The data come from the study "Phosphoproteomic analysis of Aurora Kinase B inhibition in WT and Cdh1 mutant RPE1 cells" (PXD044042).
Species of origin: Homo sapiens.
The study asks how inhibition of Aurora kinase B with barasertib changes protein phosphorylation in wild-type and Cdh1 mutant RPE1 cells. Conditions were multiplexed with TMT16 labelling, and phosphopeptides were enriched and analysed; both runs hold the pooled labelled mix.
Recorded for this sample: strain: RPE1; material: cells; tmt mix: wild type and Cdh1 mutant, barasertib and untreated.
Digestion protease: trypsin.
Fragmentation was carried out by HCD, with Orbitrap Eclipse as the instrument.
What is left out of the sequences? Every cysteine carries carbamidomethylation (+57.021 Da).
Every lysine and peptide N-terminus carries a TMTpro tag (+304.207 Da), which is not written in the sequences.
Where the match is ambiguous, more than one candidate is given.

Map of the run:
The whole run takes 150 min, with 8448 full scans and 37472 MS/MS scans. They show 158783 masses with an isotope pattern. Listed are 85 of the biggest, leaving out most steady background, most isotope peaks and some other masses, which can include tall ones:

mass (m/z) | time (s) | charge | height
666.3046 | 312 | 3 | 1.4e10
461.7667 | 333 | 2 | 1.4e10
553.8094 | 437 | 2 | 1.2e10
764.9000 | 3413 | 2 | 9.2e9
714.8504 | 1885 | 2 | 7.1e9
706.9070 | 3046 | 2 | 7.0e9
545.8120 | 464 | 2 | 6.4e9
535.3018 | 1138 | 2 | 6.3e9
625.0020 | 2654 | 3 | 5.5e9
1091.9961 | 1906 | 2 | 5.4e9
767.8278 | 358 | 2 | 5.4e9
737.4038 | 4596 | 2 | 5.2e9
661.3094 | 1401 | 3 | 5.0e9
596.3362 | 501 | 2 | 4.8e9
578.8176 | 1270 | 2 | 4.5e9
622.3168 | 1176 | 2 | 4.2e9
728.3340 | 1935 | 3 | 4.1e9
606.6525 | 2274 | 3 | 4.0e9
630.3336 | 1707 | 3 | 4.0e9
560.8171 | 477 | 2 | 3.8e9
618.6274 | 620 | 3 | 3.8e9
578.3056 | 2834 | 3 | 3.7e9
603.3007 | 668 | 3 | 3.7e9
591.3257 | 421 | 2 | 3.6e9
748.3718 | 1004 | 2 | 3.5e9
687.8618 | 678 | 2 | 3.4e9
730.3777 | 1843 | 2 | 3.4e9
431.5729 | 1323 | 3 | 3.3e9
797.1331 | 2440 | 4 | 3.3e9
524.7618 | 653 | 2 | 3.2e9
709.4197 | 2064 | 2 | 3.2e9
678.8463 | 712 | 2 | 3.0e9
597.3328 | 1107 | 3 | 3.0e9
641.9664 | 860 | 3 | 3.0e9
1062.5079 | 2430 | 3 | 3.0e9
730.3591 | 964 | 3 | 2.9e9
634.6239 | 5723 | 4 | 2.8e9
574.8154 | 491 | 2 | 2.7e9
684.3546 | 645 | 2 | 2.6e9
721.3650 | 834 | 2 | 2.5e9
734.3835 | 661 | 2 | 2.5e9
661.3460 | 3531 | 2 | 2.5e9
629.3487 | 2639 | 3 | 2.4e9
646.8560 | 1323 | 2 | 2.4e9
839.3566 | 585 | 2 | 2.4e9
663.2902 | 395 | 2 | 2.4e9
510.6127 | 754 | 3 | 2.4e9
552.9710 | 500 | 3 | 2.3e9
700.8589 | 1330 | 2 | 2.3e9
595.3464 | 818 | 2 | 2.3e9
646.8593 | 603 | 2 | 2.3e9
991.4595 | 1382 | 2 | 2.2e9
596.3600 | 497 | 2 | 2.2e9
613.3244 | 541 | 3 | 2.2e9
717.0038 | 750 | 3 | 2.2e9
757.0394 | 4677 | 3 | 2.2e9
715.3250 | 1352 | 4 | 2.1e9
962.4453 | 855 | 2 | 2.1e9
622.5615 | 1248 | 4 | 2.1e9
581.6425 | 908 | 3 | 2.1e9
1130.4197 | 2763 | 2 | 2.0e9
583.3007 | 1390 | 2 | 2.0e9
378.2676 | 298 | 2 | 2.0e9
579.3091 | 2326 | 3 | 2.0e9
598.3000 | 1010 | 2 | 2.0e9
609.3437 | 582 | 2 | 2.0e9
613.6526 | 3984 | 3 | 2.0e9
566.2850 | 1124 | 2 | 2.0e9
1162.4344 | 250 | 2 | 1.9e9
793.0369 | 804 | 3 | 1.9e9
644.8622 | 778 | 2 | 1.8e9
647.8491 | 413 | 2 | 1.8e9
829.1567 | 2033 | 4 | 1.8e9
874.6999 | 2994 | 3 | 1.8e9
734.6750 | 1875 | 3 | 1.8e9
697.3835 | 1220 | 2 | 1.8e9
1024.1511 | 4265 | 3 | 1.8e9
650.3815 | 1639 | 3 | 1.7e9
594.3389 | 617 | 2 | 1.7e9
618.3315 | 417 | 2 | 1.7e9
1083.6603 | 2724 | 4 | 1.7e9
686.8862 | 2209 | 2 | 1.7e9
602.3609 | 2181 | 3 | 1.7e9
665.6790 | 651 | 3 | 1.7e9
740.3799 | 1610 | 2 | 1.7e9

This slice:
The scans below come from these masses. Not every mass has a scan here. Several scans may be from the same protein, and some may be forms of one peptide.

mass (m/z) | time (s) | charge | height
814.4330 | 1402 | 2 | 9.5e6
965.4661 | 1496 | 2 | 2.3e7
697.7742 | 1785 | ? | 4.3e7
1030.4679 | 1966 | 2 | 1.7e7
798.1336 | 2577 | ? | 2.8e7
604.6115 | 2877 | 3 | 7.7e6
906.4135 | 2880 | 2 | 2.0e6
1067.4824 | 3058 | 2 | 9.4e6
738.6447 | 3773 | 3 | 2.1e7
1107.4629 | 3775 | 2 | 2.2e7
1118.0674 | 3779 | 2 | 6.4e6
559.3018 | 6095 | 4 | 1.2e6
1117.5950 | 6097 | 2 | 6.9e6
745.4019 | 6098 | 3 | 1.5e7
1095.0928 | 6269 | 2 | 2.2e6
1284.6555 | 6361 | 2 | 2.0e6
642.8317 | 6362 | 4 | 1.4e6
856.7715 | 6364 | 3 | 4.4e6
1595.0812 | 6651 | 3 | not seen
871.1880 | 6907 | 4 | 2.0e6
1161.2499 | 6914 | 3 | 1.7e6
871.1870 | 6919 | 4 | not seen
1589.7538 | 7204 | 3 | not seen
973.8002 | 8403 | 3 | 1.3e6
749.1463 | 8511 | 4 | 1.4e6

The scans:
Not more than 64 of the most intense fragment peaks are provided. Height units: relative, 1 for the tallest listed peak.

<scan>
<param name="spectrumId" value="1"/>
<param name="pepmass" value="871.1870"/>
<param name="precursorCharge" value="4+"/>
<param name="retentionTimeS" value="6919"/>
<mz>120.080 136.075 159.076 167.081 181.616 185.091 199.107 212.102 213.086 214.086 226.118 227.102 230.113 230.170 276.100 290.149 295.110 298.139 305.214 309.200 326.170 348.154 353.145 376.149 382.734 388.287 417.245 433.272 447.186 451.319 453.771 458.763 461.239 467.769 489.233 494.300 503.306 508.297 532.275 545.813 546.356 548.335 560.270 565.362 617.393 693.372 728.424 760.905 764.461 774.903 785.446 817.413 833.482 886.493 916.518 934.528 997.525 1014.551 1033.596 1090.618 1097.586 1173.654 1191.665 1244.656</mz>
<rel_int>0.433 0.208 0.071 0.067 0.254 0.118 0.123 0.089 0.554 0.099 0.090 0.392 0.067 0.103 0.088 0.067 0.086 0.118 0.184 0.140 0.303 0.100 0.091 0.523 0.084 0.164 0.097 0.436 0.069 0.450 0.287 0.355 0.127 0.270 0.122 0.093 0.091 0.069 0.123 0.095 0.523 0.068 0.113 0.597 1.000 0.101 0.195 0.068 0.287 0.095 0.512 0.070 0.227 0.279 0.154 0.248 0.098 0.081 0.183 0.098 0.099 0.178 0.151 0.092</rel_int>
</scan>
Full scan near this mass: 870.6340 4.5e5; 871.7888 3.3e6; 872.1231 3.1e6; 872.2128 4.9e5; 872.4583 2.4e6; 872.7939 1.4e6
Peak annotations:
mz,ion
451.319,y(1)
565.362,y(2)
728.424,y(3)
785.446,y(4)
886.493,y(5)
1014.551,y(6)
817.413,y(11)++
433.272,b(1)
546.356,b(2)
617.393,b(3)
764.461,b(4)
548.335,y(2)-NH3
997.525,y(6)-NH3
1097.586,y(7)-CH4SO
1244.656,y(8)-CH4SO
833.482,b(5)-H3PO4
934.528,b(6)-H3PO4
1033.596,b(7)-H3PO4
1090.618,b(8)-H3PO4
1191.665,b(9)-H3PO4
159.076,internal GT
185.091,internal PD-CO
199.107,internal TP
212.102,internal QT-H2O
213.086,internal PD
227.102,internal PE
230.113,internal QT
276.100,internal M[Oxidation]Q
295.110,internal FM[Oxidation]
298.139,internal APE
326.170,internal PEV
376.149,internal PDY
489.233,internal PDYI
560.270,internal PDYIA
120.080,F immonium
136.075,Y immonium
305.214,tag ion
Top candidate: QLAFS[Phospho]TVGTPDYIAPEVFM[Oxidation]QTGYNK
Estimated confidence: probable
Source protein: Serine/threonine-protein kinase 38 (STK38, Q15208)

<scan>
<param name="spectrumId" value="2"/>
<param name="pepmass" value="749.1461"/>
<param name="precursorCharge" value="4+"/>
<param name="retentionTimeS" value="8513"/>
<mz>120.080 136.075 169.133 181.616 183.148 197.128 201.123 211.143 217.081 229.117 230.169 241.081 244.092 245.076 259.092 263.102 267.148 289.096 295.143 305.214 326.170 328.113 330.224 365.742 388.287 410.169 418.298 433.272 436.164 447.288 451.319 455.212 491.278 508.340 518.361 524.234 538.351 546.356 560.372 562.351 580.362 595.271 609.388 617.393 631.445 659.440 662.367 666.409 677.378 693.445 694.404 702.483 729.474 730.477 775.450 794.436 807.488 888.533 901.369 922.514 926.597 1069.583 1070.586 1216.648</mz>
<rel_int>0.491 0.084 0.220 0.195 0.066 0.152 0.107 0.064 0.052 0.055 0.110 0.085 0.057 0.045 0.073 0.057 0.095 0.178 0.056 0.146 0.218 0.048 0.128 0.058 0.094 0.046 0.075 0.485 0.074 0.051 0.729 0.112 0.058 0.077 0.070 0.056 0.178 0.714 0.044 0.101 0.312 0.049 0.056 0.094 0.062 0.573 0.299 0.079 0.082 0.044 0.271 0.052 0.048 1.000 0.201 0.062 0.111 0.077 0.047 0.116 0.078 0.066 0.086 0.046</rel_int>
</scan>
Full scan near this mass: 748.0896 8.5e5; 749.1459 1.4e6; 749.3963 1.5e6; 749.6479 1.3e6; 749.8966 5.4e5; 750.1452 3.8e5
Peak annotations:
mz,ion
451.319,y(1)
580.362,y(2)
694.404,y(3)
807.488,y(4)
922.514,y(5)
1069.583,y(6)
1216.648,y(7)
433.272,b(1)
546.356,b(2)
659.440,b(3)
730.477,b(4)
926.597,b(6)
562.351,y(2)-H2O
677.378,y(3)-NH3
518.361,a(2)
631.445,a(3)
702.483,a(4)
169.133,internal PV-CO
197.128,internal PV
201.123,internal VE-CO
217.081,internal ES
229.117,internal VE
241.081,internal EE-H2O
244.092,internal NE
259.092,internal EE
263.102,internal FD
267.148,internal FF-CO
289.096,internal CQ
295.143,internal FF
326.170,internal PVE
410.169,internal FFD
436.164,internal CQF
455.212,internal PVEE
120.080,F immonium
305.214,tag ion
1070.586,y(6) isotope
Top candidate: QILAPVEESACQFFFDLNEK
Estimated confidence: secure
Source protein: CWF19-like protein 1 (CWF19L1, Q69YN2)

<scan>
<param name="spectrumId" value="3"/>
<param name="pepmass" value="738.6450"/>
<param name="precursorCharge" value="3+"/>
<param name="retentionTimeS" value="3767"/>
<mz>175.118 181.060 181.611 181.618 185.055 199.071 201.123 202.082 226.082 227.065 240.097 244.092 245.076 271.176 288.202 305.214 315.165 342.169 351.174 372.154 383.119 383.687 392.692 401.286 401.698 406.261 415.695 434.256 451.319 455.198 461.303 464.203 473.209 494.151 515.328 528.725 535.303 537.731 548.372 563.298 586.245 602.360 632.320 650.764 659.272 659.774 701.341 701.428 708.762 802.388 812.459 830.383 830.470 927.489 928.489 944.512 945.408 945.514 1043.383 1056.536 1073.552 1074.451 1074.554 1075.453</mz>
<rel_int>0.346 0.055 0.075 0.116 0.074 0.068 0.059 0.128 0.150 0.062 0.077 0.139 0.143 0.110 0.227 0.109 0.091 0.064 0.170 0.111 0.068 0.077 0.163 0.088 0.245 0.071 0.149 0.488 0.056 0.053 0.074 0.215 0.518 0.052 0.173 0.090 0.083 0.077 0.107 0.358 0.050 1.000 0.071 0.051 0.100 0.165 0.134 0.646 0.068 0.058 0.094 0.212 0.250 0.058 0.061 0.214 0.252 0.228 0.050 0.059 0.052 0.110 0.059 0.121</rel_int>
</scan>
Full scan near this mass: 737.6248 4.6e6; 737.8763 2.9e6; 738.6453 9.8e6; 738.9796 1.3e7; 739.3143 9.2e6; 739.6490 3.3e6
Peak annotations:
mz,ion
175.118,y(1)
288.202,y(2)
401.286,y(3)
515.328,y(4)
602.360,y(5)
701.428,y(6)
830.470,y(7)
944.512,y(8)
1073.552,y(9)
434.256,b(1)
563.298,b(2)
271.176,y(2)-NH3
812.459,y(7)-H2O
927.489,y(8)-NH3
1056.536,y(9)-NH3
632.320,b(3)-H3PO4
1043.383,b(6)-H3PO4
406.261,a(1)
535.303,a(2)
202.082,internal SN
226.082,internal EN-H2O
227.065,internal ED-H2O
244.092,internal EN
245.076,internal ED
315.165,internal SNI
305.214,tag ion
928.489,y(8)-NH3 isotope
945.514,y(8) isotope
1074.554,y(9) isotope
Top candidate: EES[Phospho]S[Phospho]EDENEVSNILR
Estimated confidence: secure
Source protein: OTU domain-containing protein 4 (OTUD4, Q01804)

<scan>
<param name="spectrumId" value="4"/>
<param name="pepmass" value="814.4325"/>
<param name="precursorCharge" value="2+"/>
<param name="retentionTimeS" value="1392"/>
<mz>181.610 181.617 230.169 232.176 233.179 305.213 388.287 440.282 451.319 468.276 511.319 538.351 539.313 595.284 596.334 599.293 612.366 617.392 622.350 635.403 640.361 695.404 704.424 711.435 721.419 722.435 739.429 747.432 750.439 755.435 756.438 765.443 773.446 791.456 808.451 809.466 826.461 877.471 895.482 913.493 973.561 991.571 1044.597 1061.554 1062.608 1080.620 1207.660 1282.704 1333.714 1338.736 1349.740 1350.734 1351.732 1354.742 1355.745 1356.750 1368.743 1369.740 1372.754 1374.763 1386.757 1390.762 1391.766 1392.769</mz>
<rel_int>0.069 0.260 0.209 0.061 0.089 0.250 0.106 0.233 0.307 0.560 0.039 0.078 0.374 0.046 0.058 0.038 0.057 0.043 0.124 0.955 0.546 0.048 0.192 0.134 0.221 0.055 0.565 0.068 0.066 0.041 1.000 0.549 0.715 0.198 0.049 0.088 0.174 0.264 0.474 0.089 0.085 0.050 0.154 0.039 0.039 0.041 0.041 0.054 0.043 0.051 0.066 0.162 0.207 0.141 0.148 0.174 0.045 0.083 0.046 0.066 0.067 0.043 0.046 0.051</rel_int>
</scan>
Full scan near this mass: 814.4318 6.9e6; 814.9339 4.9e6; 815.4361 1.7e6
Peak annotations:
mz,ion
451.319,y(1)
538.351,y(2)
635.403,y(3)
468.276,b(1)
539.313,b(2)
640.361,b(3)
739.429,b(4)
826.461,b(5)
617.392,y(3)-H2O
704.424,y(4)-H3PO4
791.456,y(5)-H3PO4
991.571,y(7)-H3PO4
1062.608,y(8)-H3PO4
622.350,b(3)-H2O
721.419,b(4)-H2O
808.451,b(5)-H2O
895.482,b(6)-H3PO4
440.282,a(1)
511.319,a(2)
612.366,a(3)
711.435,a(4)
765.443,precursor-H3PO4++
305.213,tag ion
Top candidate: YATVSS[Phospho]PSK
Estimated confidence: probable
Source protein: OTU domain-containing protein 4 (OTUD4, Q01804)

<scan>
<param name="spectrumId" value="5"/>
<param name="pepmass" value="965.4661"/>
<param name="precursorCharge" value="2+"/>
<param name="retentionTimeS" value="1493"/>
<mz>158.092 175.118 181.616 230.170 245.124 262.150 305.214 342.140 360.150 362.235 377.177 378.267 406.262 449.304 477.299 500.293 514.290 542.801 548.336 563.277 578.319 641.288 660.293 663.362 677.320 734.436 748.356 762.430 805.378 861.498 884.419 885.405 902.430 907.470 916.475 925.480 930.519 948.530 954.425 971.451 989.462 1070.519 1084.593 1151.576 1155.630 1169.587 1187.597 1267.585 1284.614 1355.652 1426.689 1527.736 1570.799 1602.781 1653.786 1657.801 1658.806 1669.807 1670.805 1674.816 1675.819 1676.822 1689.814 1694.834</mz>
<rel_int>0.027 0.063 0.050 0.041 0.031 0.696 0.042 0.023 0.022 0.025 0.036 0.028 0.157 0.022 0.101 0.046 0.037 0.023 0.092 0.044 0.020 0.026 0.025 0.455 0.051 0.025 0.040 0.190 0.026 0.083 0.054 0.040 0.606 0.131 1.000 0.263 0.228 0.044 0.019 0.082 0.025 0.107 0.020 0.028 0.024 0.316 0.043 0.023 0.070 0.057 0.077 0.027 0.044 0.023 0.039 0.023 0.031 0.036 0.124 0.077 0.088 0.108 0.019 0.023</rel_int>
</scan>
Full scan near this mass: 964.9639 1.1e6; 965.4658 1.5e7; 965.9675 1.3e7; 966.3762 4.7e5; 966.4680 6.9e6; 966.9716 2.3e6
Peak annotations:
mz,ion
175.118,y(1)
262.150,y(2)
377.177,y(3)
563.277,y(5)
677.320,y(6)
748.356,y(7)
805.378,y(8)
902.430,y(9)
406.262,b(1)
477.299,b(2)
548.336,b(3)
663.362,b(4)
762.430,b(5)
861.498,b(6)
158.092,y(1)-NH3
245.124,y(2)-NH3
360.150,y(3)-NH3
660.293,y(6)-NH3
884.419,y(9)-H2O
885.405,y(9)-NH3
971.451,y(10)-H3PO4
1070.519,y(11)-H3PO4
1169.587,y(12)-H3PO4
1284.614,y(13)-H3PO4
1355.652,y(14)-H3PO4
1426.689,y(15)-H3PO4
930.519,b(7)-H3PO4
1084.593,b(9)-H3PO4
1155.630,b(10)-H3PO4
1570.799,b(14)-H3PO4
378.267,a(1)
449.304,a(2)
734.436,a(5)
916.475,precursor-H3PO4++
305.214,tag ion
Top candidate: TAADVVS[Phospho]PGANSVDSR
Estimated confidence: secure
Source protein: OTU domain-containing protein 4 (OTUD4, Q01804)

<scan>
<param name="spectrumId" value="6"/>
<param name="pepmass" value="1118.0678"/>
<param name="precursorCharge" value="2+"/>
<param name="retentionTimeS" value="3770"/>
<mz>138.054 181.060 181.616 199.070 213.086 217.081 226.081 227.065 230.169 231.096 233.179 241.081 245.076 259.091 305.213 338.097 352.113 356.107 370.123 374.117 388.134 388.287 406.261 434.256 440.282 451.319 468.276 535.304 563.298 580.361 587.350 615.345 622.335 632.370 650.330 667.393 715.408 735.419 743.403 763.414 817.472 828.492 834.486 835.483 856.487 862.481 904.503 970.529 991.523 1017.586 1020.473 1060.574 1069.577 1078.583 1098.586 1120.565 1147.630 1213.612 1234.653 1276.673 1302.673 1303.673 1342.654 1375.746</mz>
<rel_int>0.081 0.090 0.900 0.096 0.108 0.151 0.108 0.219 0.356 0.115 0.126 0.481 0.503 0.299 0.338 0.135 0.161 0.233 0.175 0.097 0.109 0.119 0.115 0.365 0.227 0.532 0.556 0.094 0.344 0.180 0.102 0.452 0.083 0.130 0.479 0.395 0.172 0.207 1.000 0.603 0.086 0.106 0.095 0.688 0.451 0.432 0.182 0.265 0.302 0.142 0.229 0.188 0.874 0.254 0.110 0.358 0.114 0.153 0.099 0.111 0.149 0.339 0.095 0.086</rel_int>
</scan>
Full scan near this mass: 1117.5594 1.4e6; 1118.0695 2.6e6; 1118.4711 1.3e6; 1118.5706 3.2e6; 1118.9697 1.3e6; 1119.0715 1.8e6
Peak annotations:
mz,ion
451.319,y(1)
580.361,y(2)
667.393,y(3)
835.483,y(5)
434.256,b(1)
563.298,b(2)
650.330,b(3)
763.414,b(4)
862.481,b(5)
991.523,b(6)
1120.565,b(7)
817.472,y(5)-H2O
904.503,y(6)-H3PO4
1017.586,y(7)-H3PO4
1302.673,b(9)-H3PO4
406.261,a(1)
535.304,a(2)
622.335,a(3)
735.419,a(4)
834.486,a(5)
305.213,tag ion
Top candidate: EESLVEELS[Phospho]PASEK
Estimated confidence: secure
Source protein: Bcl-2-like protein 13 (BCL2L13, Q9BXK5)

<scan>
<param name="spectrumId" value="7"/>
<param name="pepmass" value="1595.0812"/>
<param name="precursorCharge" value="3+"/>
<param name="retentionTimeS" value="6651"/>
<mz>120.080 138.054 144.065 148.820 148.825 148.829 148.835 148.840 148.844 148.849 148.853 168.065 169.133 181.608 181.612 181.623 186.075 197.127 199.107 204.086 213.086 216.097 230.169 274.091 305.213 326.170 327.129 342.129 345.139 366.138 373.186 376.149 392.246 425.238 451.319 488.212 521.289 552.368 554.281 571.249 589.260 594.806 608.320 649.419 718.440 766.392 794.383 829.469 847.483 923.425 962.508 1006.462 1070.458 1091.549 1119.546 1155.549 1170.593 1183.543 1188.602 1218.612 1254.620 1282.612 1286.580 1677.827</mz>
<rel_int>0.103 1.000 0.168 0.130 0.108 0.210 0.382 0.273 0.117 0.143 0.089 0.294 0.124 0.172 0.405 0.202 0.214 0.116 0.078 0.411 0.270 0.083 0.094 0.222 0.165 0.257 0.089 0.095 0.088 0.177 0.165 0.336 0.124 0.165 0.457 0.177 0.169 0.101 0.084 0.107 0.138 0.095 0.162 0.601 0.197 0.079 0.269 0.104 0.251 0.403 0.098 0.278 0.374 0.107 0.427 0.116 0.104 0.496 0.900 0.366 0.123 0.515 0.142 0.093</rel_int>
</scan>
Peak annotations:
mz,ion
451.319,y(1)
552.368,y(2)
649.419,y(3)
1286.580,y(8)
392.246,b(1)
521.289,b(2)
608.320,b(3)
794.383,b(5)
923.425,b(6)
1070.458,b(7)
1183.543,b(8)
1282.612,b(9)
718.440,y(4)-H3PO4
847.483,y(5)-H3PO4
962.508,y(6)-H3PO4
1091.549,y(7)-H3PO4
1188.602,y(8)-H3PO4
594.806,y(8)-H3PO4++
1006.462,b(7)-CH4SO
1119.546,b(8)-CH4SO
1218.612,b(9)-CH4SO
766.392,a(5)
1155.549,a(8)
1254.620,a(9)
326.170,internal PVE
327.129,internal QDT-H2O
342.129,internal PED
345.139,internal QDT
373.186,internal PFQ
376.149,internal PDY
425.238,internal PVEV
488.212,internal PFQD
554.281,internal PVEVE
589.260,internal PFQDT
120.080,F immonium
305.213,tag ion
Top candidate: SESGEEM[Oxidation]LVPFQDTPVEVEQNTELPDYLPEDES[Phospho]PTK
Estimated confidence: probable
Source protein: Armadillo repeat-containing protein 1 (ARMC1, Q9NVT9)

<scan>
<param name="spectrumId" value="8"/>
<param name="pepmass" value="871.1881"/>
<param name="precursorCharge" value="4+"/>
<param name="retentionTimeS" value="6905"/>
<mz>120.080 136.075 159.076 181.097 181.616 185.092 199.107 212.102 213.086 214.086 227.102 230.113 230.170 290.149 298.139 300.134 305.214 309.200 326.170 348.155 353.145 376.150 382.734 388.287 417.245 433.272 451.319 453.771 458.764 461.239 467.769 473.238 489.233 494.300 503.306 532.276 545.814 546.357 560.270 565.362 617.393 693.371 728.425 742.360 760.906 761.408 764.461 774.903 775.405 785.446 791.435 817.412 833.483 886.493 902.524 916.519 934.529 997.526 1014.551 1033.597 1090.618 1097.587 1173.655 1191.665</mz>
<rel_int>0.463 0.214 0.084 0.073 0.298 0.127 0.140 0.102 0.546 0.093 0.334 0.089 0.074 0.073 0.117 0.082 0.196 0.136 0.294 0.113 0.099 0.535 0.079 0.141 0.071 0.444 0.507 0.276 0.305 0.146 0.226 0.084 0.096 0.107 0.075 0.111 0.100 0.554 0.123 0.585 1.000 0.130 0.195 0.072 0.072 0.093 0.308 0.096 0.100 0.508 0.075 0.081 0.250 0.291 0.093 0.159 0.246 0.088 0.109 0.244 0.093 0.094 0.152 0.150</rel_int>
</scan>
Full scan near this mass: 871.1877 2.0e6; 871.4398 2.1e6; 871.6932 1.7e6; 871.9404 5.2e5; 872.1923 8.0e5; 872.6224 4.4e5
The same precursor as scan 1 and at about the same time. Shared peaks include that scan's b(4), y(1), y(2), y(3), y(4), y(5), y(6) and y(11)++.
Peak annotations:
mz,ion
451.319,y(1)
565.362,y(2)
728.425,y(3)
785.446,y(4)
886.493,y(5)
1014.551,y(6)
817.412,y(11)++
433.272,b(1)
546.357,b(2)
617.393,b(3)
764.461,b(4)
997.526,y(6)-NH3
1097.587,y(7)-CH4SO
833.483,b(5)-H3PO4
934.529,b(6)-H3PO4
1033.597,b(7)-H3PO4
1090.618,b(8)-H3PO4
1191.665,b(9)-H3PO4
159.076,internal GT
181.097,internal TP-H2O
185.092,internal PD-CO
199.107,internal TP
212.102,internal QT-H2O
213.086,internal PD
227.102,internal PE
230.113,internal QT
298.139,internal APE
326.170,internal PEV
376.150,internal PDY
473.238,internal PEVF
489.233,internal PDYI
560.270,internal PDYIA
120.080,F immonium
136.075,Y immonium
305.214,tag ion
Top candidate: QLAFS[Phospho]TVGTPDYIAPEVFM[Oxidation]QTGYNK
Estimated confidence: probable
Source protein: Serine/threonine-protein kinase 38 (STK38, Q15208)

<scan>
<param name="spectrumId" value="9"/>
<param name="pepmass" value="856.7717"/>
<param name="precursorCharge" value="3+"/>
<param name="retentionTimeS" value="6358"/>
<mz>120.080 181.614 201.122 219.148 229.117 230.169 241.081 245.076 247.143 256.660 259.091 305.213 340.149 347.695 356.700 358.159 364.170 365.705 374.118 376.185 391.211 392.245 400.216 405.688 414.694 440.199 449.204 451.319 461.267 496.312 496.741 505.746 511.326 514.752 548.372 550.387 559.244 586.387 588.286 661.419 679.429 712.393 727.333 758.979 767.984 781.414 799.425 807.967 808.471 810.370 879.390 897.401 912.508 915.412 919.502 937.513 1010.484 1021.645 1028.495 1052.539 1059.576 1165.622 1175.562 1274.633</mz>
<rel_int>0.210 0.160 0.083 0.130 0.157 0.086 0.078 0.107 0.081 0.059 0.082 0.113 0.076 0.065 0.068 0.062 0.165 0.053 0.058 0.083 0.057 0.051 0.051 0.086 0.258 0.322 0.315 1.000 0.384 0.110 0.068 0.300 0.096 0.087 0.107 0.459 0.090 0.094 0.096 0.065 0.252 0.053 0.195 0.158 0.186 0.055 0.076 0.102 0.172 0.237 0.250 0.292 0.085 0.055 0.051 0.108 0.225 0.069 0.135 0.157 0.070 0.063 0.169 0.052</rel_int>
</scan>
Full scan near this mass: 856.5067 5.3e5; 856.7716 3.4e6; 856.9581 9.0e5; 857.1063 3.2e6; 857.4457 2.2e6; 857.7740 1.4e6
Peak annotations:
mz,ion
451.319,y(1)
550.387,y(2)
679.429,y(3)
808.471,y(4)
937.513,y(5)
1052.539,y(6)
1165.622,y(7)
392.245,b(1)
559.244,b(2)
727.333,b(4)
915.412,b(6)
1028.495,b(7)
1175.562,b(8)
1274.633,b(9)
661.419,y(3)-H2O
919.502,y(5)-H2O
461.267,b(2)-H3PO4
810.370,b(5)-H2O
897.401,b(6)-H2O
1010.484,b(7)-H2O
201.122,internal SL
219.148,internal FV-CO
229.117,internal VE
241.081,internal EE-H2O
245.076,internal DE
247.143,internal FV
259.091,internal EE
340.149,internal ELD-H2O
358.159,internal ELD
374.118,internal DEE
376.185,internal FVE
120.080,F immonium
305.213,tag ion
Top candidate: SS[Phospho]PATSLFVELDEEEVK
Estimated confidence: secure
Source protein: Bcl-2-like protein 13 (BCL2L13, Q9BXK5)

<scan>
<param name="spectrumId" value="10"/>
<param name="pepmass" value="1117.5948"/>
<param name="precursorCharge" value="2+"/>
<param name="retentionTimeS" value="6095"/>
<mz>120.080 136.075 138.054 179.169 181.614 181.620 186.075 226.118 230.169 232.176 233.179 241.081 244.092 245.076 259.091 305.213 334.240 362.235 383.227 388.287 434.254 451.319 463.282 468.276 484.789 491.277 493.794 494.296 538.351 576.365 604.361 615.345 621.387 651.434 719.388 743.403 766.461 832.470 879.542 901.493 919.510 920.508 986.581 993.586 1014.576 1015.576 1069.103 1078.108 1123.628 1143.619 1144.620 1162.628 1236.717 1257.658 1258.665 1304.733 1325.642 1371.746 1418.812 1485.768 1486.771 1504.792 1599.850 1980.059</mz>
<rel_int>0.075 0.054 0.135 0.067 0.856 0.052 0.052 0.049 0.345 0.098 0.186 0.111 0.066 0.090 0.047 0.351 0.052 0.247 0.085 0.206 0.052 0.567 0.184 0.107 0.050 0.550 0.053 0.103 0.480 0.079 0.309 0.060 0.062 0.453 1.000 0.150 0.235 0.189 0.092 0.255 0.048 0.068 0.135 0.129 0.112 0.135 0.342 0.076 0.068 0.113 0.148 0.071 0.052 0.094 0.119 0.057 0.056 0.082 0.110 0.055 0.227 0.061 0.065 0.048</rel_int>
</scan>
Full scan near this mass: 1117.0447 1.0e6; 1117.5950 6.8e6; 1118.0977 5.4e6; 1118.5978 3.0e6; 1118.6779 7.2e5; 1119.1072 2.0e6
Peak annotations:
mz,ion
451.319,y(1)
538.351,y(2)
651.434,y(3)
766.461,y(4)
879.542,y(5)
993.586,y(6)
362.235,b(1)
491.277,b(2)
604.361,b(3)
719.388,b(4)
832.470,b(5)
1304.733,y(9)-H3PO4
901.493,b(6)-H3PO4
1014.576,b(7)-H3PO4
1143.619,b(8)-H3PO4
1257.658,b(9)-H3PO4
1485.768,b(11)-H3PO4
334.240,a(1)
463.282,a(2)
576.365,a(3)
244.092,internal EN
305.213,tag ion
1015.576,b(7)-H3PO4 isotope
1144.620,b(8)-H3PO4 isotope
1258.665,b(9)-H3PO4 isotope
Top candidate: GELDLS[Phospho]LENLDLSK
Estimated confidence: secure
Source protein: OTU domain-containing protein 4 (OTUD4, Q01804)

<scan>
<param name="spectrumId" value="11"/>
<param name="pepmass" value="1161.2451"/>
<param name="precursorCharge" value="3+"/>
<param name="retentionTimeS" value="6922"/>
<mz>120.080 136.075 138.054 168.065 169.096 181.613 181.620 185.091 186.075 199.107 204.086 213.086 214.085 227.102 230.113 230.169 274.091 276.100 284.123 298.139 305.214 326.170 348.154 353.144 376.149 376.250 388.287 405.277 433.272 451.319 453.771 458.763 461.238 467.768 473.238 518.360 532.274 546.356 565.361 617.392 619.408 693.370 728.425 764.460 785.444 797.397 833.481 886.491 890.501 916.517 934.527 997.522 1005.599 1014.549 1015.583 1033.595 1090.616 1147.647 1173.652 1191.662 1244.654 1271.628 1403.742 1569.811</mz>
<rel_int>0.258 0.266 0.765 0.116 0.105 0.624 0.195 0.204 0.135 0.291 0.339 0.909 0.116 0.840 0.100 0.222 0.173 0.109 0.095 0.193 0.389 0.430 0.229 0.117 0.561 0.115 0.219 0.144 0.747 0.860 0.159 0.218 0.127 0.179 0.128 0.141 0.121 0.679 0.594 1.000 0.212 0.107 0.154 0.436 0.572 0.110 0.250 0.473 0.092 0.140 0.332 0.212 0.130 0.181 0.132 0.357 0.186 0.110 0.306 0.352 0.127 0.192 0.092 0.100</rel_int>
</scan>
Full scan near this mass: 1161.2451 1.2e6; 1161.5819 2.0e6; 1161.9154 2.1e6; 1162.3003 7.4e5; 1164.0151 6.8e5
Same neutral mass as scan 1, at another charge and at about the same time. Shared peaks include scan 1's b(3), b(4), y(1), y(2), y(3), y(4), y(5) and y(6).
Peak annotations:
mz,ion
451.319,y(1)
565.361,y(2)
728.425,y(3)
785.444,y(4)
886.491,y(5)
1014.549,y(6)
433.272,b(1)
546.356,b(2)
617.392,b(3)
764.460,b(4)
997.522,y(6)-NH3
1244.654,y(8)-CH4SO
1569.811,y(11)-CH4SO
833.481,b(5)-H3PO4
934.527,b(6)-H3PO4
1033.595,b(7)-H3PO4
1090.616,b(8)-H3PO4
1191.662,b(9)-H3PO4
1271.628,b(9)-H2O
1403.742,b(11)-H3PO4
405.277,a(1)
518.360,a(2)
169.096,internal AP
185.091,internal PD-CO
199.107,internal TP
213.086,internal PD
227.102,internal PE
230.113,internal QT
276.100,internal M[Oxidation]Q
298.139,internal APE
326.170,internal PEV
376.149,internal PDY
473.238,internal PEVF
120.080,F immonium
136.075,Y immonium
305.214,tag ion
Top candidate: QLAFS[Phospho]TVGTPDYIAPEVFM[Oxidation]QTGYNK
Estimated confidence: probable
Not ruled out: QLAFST[Phospho]VGTPDYIAPEVFM[Oxidation]QTGYNK (outside chance)
Source protein: Serine/threonine-protein kinase 38 (STK38, Q15208)

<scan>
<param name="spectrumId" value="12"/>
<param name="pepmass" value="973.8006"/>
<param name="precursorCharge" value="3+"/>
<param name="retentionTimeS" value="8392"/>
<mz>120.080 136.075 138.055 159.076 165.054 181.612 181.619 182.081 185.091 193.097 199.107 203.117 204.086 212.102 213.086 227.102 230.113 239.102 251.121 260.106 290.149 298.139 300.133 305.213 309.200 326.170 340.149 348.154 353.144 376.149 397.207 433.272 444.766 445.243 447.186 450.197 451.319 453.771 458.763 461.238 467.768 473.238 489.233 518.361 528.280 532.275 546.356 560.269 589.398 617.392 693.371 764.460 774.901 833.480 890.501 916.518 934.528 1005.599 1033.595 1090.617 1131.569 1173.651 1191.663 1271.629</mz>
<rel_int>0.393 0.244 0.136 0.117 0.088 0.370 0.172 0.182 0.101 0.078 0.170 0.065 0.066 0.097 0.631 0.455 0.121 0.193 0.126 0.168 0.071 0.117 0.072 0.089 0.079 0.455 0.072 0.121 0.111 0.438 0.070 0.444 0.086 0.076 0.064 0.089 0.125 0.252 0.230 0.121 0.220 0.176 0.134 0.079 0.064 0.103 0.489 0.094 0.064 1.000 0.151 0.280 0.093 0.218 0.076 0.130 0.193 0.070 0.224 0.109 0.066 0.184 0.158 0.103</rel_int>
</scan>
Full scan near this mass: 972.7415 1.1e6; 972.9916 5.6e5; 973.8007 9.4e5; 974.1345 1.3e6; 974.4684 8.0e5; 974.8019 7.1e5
Relative to scan 11, the neutral mass is about 562.33 Da lighter. Recurring here: scan 11's b(1), b(2), b(3) and b(4).
Peak annotations:
mz,ion
182.081,y(1)
239.102,y(2)
340.149,y(3)
433.272,b(1)
546.356,b(2)
617.392,b(3)
764.460,b(4)
1131.569,b(7)
450.197,y(4)-H2O
833.480,b(5)-H3PO4
934.528,b(6)-H3PO4
1033.595,b(7)-H3PO4
1090.617,b(8)-H3PO4
1191.663,b(9)-H3PO4
1271.629,b(9)-H2O
518.361,a(2)
589.398,a(3)
298.139,internal APE
326.170,internal PEV
376.149,internal PDY
397.207,internal APEV
445.243,internal YIAP
473.238,internal PEVF
489.233,internal PDYI
560.269,internal PDYIA
120.080,F immonium
136.075,Y immonium
305.213,tag ion
Top candidate: QLAFS[Phospho]TVGTPDYIAPEVFMQTGY
Estimated confidence: probable
Not ruled out: QLAFST[Phospho]VGTPDYIAPEVFMQTGY (outside chance)
Source protein: Serine/threonine-protein kinase 38 (STK38, Q15208)

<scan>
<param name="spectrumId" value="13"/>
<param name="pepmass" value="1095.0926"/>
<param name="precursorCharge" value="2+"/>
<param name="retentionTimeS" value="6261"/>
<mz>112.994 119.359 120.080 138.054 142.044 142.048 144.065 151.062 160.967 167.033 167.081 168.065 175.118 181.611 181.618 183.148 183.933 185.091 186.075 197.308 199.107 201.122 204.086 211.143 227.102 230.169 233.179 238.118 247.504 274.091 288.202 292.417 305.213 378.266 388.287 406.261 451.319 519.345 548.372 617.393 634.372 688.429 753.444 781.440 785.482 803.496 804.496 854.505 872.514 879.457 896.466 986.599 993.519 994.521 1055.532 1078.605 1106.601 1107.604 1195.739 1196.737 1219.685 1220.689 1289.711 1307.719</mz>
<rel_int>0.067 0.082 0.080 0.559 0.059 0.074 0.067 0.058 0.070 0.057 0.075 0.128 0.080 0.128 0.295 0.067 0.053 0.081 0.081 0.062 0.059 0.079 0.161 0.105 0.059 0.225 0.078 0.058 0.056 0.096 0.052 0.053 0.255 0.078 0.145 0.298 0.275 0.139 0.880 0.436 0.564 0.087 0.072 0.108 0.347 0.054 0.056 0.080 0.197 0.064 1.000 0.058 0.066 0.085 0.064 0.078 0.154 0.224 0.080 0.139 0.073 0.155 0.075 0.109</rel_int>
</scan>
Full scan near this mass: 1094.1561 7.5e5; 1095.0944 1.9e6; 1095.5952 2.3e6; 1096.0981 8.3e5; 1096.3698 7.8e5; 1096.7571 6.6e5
Peak annotations:
mz,ion
451.319,y(1)
548.372,y(2)
406.261,b(1)
519.345,b(2)
634.372,b(3)
781.440,b(4)
896.466,b(5)
993.519,b(6)
1106.601,b(7)
1219.685,b(8)
617.393,y(3)-H3PO4
688.429,y(4)-H3PO4
785.482,y(5)-H3PO4
872.514,y(6)-H3PO4
1195.739,y(9)-H3PO4
378.266,a(1)
753.444,a(4)
1078.605,a(7)
167.081,internal SP-H2O
183.148,internal PL-CO
185.091,internal SP
201.122,internal LS
211.143,internal PL
120.080,F immonium
305.213,tag ion
Top candidate: TLDFDPLLSPAS[Phospho]PK
Estimated confidence: secure
Source protein: Akirin-2 (AKIRIN2, Q53H80)

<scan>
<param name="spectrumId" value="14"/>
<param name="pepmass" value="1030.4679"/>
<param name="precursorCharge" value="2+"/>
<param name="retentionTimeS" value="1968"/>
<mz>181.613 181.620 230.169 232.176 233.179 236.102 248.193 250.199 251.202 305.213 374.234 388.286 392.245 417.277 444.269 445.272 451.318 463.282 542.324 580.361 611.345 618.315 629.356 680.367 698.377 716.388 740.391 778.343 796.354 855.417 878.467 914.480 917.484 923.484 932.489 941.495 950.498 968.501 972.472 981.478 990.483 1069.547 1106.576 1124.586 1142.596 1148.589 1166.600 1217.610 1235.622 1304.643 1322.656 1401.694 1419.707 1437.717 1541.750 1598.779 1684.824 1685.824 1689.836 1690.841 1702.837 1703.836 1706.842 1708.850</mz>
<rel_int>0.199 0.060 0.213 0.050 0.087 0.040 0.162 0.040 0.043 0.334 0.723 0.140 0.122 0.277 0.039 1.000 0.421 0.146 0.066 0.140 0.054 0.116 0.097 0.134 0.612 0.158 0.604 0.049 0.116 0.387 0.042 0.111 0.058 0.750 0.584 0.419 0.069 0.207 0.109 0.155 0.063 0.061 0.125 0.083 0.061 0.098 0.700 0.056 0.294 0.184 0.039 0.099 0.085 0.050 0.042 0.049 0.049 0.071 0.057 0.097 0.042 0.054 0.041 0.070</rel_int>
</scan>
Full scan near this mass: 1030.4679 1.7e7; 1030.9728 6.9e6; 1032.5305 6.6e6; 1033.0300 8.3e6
Peak annotations:
mz,ion
451.318,y(1)
580.361,y(2)
740.391,y(3)
855.417,y(4)
968.501,y(5)
1069.547,y(6)
1166.600,y(7)
950.498,y(5)-H2O
1148.589,y(7)-H2O
1235.622,y(8)-H3PO4
618.315,y(8)-H3PO4++
1322.656,y(9)-H3PO4
1419.707,y(10)-H3PO4
445.272,b(2)-H3PO4
542.324,b(3)-H3PO4
629.356,b(4)-H3PO4
796.354,b(5)-H3PO4
981.478,precursor-H3PO4++
305.213,tag ion
Top candidate: S[Phospho]APSS[Phospho]PTLDCEK
Estimated confidence: favoured
Not ruled out: SAPS[Phospho]S[Phospho]PTLDCEK (outside chance)
Source protein: Nuclear distribution protein nudE-like 1 (NDEL1, Q9GZM8)

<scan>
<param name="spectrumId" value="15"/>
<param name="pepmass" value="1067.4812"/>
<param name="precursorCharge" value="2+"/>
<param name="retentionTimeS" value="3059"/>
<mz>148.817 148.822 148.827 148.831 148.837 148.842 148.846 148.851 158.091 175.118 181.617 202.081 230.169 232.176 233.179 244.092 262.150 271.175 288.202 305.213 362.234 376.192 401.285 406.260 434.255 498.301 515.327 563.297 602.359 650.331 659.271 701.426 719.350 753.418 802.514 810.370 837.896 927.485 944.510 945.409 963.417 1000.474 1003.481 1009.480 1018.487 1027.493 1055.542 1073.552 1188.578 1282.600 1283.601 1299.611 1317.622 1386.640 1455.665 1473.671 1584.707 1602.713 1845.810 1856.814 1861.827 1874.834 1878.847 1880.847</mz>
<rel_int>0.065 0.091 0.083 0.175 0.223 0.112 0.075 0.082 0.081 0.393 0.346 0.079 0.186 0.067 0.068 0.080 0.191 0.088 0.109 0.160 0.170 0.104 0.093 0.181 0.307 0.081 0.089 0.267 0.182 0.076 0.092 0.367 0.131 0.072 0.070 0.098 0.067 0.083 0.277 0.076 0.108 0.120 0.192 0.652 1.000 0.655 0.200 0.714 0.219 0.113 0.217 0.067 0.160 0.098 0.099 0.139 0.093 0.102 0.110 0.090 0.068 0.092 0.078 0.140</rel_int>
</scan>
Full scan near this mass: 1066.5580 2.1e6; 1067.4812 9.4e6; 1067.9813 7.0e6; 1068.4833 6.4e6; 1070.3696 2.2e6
Compared with scan 3, this peptide measures about 79.97 Da lighter. The peaks in common include that scan's y(1), y(2), y(3), y(4), y(5), y(6), y(8) and y(9).
Peak annotations:
mz,ion
175.118,y(1)
288.202,y(2)
401.285,y(3)
515.327,y(4)
602.359,y(5)
701.426,y(6)
944.510,y(8)
1073.552,y(9)
1188.578,y(10)
1317.622,y(11)
434.255,b(1)
563.297,b(2)
650.331,b(3)
158.091,y(1)-NH3
271.175,y(2)-NH3
498.301,y(4)-NH3
927.485,y(8)-NH3
1055.542,y(9)-H2O
1299.611,y(11)-H2O
1386.640,y(12)-H3PO4
1473.671,y(13)-H3PO4
1602.713,y(14)-H3PO4
719.350,b(4)-H3PO4
963.417,b(6)-H3PO4
406.260,a(1)
1018.487,precursor-H3PO4++
202.081,internal SN
244.092,internal EN
305.213,tag ion
Top candidate: EESS[Phospho]EDENEVSNILR
Estimated confidence: secure
Source protein: OTU domain-containing protein 4 (OTUD4, Q01804)

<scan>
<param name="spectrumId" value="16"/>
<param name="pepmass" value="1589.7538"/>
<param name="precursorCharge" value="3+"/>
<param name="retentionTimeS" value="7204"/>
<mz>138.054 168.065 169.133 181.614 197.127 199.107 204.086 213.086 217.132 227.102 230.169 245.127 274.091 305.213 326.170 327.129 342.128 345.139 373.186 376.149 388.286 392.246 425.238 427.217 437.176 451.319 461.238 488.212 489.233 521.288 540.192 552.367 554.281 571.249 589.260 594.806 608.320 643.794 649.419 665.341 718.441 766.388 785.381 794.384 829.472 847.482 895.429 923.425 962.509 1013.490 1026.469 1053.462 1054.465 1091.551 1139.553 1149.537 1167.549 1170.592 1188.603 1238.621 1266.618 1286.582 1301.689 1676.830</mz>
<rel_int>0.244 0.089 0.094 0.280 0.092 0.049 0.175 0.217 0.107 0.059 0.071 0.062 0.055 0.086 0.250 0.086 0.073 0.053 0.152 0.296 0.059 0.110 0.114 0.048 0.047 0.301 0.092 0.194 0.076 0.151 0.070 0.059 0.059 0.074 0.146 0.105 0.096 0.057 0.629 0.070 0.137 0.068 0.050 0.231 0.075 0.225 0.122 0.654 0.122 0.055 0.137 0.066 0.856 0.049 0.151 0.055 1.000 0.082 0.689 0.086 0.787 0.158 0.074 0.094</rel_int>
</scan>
Against scan 7, the neutral mass is about 15.98 Da lighter. Recurring here: scan 7's b(2), b(3), b(5), b(6), y(1), y(2), y(3) and y(8). Shifted by that mass: scan 7's b(7) to 1054.465, b(8) to 1167.549, b(9) to 1266.618.
Peak annotations:
mz,ion
451.319,y(1)
552.367,y(2)
649.419,y(3)
1286.582,y(8)
643.794,y(8)++
392.246,b(1)
521.288,b(2)
608.320,b(3)
665.341,b(4)
794.384,b(5)
923.425,b(6)
1054.465,b(7)
1167.549,b(8)
1266.618,b(9)
718.441,y(4)-H3PO4
847.482,y(5)-H3PO4
962.509,y(6)-H3PO4
1091.551,y(7)-H3PO4
1188.603,y(8)-H3PO4
594.806,y(8)-H3PO4++
1301.689,y(9)-H3PO4
1676.830,y(12)-H3PO4
1149.537,b(8)-H2O
766.388,a(5)
895.429,a(6)
1026.469,a(7)
1139.553,a(8)
1238.621,a(9)
169.133,internal VP-CO
197.127,internal VP
199.107,internal TP
213.086,internal PD
217.132,internal PF-CO
227.102,internal PE
245.127,internal PF
326.170,internal PVE
327.129,internal QDT-H2O
342.128,internal PED
345.139,internal QDT
373.186,internal PFQ
376.149,internal PDY
425.238,internal PVEV
427.217,internal TPVE
488.212,internal PFQD
489.233,internal LPDY
554.281,internal PVEVE
589.260,internal PFQDT
305.213,tag ion
Top candidate: SESGEEMLVPFQDTPVEVEQNTELPDYLPEDES[Phospho]PTK
Estimated confidence: secure
Source protein: Armadillo repeat-containing protein 1 (ARMC1, Q9NVT9)

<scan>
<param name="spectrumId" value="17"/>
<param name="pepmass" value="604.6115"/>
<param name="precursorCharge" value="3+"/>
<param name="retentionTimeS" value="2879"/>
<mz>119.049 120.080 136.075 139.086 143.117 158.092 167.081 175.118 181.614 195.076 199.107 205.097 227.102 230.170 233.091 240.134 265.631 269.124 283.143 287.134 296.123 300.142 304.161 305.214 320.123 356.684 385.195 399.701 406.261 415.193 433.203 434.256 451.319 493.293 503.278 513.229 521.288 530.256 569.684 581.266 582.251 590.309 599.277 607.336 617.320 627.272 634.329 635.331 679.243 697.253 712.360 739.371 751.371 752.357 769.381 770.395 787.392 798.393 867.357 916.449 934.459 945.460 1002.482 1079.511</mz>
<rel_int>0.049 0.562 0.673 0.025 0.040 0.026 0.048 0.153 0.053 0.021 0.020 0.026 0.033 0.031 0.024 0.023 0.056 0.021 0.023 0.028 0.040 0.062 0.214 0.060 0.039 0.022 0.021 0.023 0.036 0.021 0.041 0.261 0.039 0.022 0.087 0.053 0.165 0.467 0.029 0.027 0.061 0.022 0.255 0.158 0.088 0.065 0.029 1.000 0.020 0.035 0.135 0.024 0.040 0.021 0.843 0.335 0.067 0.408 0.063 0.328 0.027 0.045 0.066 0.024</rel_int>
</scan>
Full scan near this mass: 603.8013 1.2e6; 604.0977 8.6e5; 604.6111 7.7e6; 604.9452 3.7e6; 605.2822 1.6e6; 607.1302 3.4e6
Peak annotations:
mz,ion
175.118,y(1)
304.161,y(2)
433.203,y(3)
530.256,y(4)
265.631,y(4)++
697.253,y(5)
867.357,y(7)
434.256,b(1)
521.288,b(2)
635.331,b(3)
798.393,b(4)
945.460,b(5)
1002.482,b(6)
158.092,y(1)-NH3
287.134,y(2)-NH3
415.193,y(3)-H2O
513.229,y(4)-NH3
599.277,y(5)-H3PO4
679.243,y(5)-H2O
300.142,y(5)-H3PO4++
712.360,y(6)-H3PO4
356.684,y(6)-H3PO4++
769.381,y(7)-H3PO4
385.195,y(7)-H3PO4++
916.449,y(8)-H3PO4
1079.511,y(9)-H3PO4
503.278,b(2)-H2O
617.320,b(3)-H2O
406.261,a(1)
493.293,a(2)
607.336,a(3)
770.395,a(4)
199.107,internal PE-CO
205.097,internal FG
227.102,internal PE
120.080,F immonium
136.075,Y immonium
305.214,tag ion
Top candidate: ESNYFGLS[Phospho]PEER
Estimated confidence: secure
Source protein: OTU domain-containing protein 4 (OTUD4, Q01804)

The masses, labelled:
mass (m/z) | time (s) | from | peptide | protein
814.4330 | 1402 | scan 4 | YATVSS[Phospho]PSK | OTUD4
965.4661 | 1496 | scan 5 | TAADVVS[Phospho]PGANSVDSR | OTUD4
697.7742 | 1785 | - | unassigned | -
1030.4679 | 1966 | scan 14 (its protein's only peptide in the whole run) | S[Phospho]APSS[Phospho]PTLDCEK (site uncertain) | NDEL1 (rests on one peptide)
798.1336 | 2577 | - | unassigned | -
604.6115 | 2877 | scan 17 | ESNYFGLS[Phospho]PEER | OTUD4
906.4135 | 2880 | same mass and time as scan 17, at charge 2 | ESNYFGLS[Phospho]PEER | OTUD4
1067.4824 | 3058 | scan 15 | EESS[Phospho]EDENEVSNILR | OTUD4
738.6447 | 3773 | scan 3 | EES[Phospho]S[Phospho]EDENEVSNILR | OTUD4
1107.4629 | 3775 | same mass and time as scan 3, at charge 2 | EES[Phospho]S[Phospho]EDENEVSNILR | OTUD4
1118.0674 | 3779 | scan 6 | EESLVEELS[Phospho]PASEK | BCL2L13
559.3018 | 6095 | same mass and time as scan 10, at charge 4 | GELDLS[Phospho]LENLDLSK | OTUD4
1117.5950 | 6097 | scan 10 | GELDLS[Phospho]LENLDLSK | OTUD4
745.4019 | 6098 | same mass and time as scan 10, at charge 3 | GELDLS[Phospho]LENLDLSK | OTUD4
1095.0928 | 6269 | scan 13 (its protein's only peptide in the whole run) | TLDFDPLLSPAS[Phospho]PK | AKIRIN2 (rests on one peptide)
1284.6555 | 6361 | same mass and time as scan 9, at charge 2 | SS[Phospho]PATSLFVELDEEEVK | BCL2L13
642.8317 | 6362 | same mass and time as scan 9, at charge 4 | SS[Phospho]PATSLFVELDEEEVK | BCL2L13
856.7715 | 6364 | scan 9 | SS[Phospho]PATSLFVELDEEEVK | BCL2L13
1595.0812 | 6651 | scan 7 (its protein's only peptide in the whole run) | SESGEEM[Oxidation]LVPFQDTPVEVEQNTELPDYLPEDES[Phospho]PTK | ARMC1 (rests on one peptide)
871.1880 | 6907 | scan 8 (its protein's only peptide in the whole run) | QLAFS[Phospho]TVGTPDYIAPEVFM[Oxidation]QTGYNK | STK38 (rests on one peptide)
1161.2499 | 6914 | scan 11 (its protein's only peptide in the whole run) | QLAFS[Phospho]TVGTPDYIAPEVFM[Oxidation]QTGYNK (site uncertain) | STK38 (rests on one peptide)
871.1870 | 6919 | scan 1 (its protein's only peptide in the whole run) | QLAFS[Phospho]TVGTPDYIAPEVFM[Oxidation]QTGYNK | STK38 (rests on one peptide)
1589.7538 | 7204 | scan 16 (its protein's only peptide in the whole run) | SESGEEMLVPFQDTPVEVEQNTELPDYLPEDES[Phospho]PTK | ARMC1 (rests on one peptide)
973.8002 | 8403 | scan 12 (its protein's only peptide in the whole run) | QLAFS[Phospho]TVGTPDYIAPEVFMQTGY (site uncertain) | STK38 (rests on one peptide)
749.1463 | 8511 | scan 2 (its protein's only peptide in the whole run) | QILAPVEESACQFFFDLNEK | CWF19L1 (rests on one peptide)

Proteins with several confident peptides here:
- Scans 1, 8, 11 and 12: 2 peptides of Serine/threonine-protein kinase 38 (STK38, Q15208). These scans cover residues 277-301 of its 465 residues.
- Scans 3, 4, 5, 10, 15 and 17: 5 peptides of OTU domain-containing protein 4 (OTUD4, Q01804). These scans cover residues 436-447, 541-549, 888-901, 1000-1015 and 1021-1035 of its 1114 residues.
- Scans 6 and 9: 2 peptides of Bcl-2-like protein 13 (BCL2L13, Q9BXK5). These scans cover residues 370-386 and 418-431 of its 485 residues.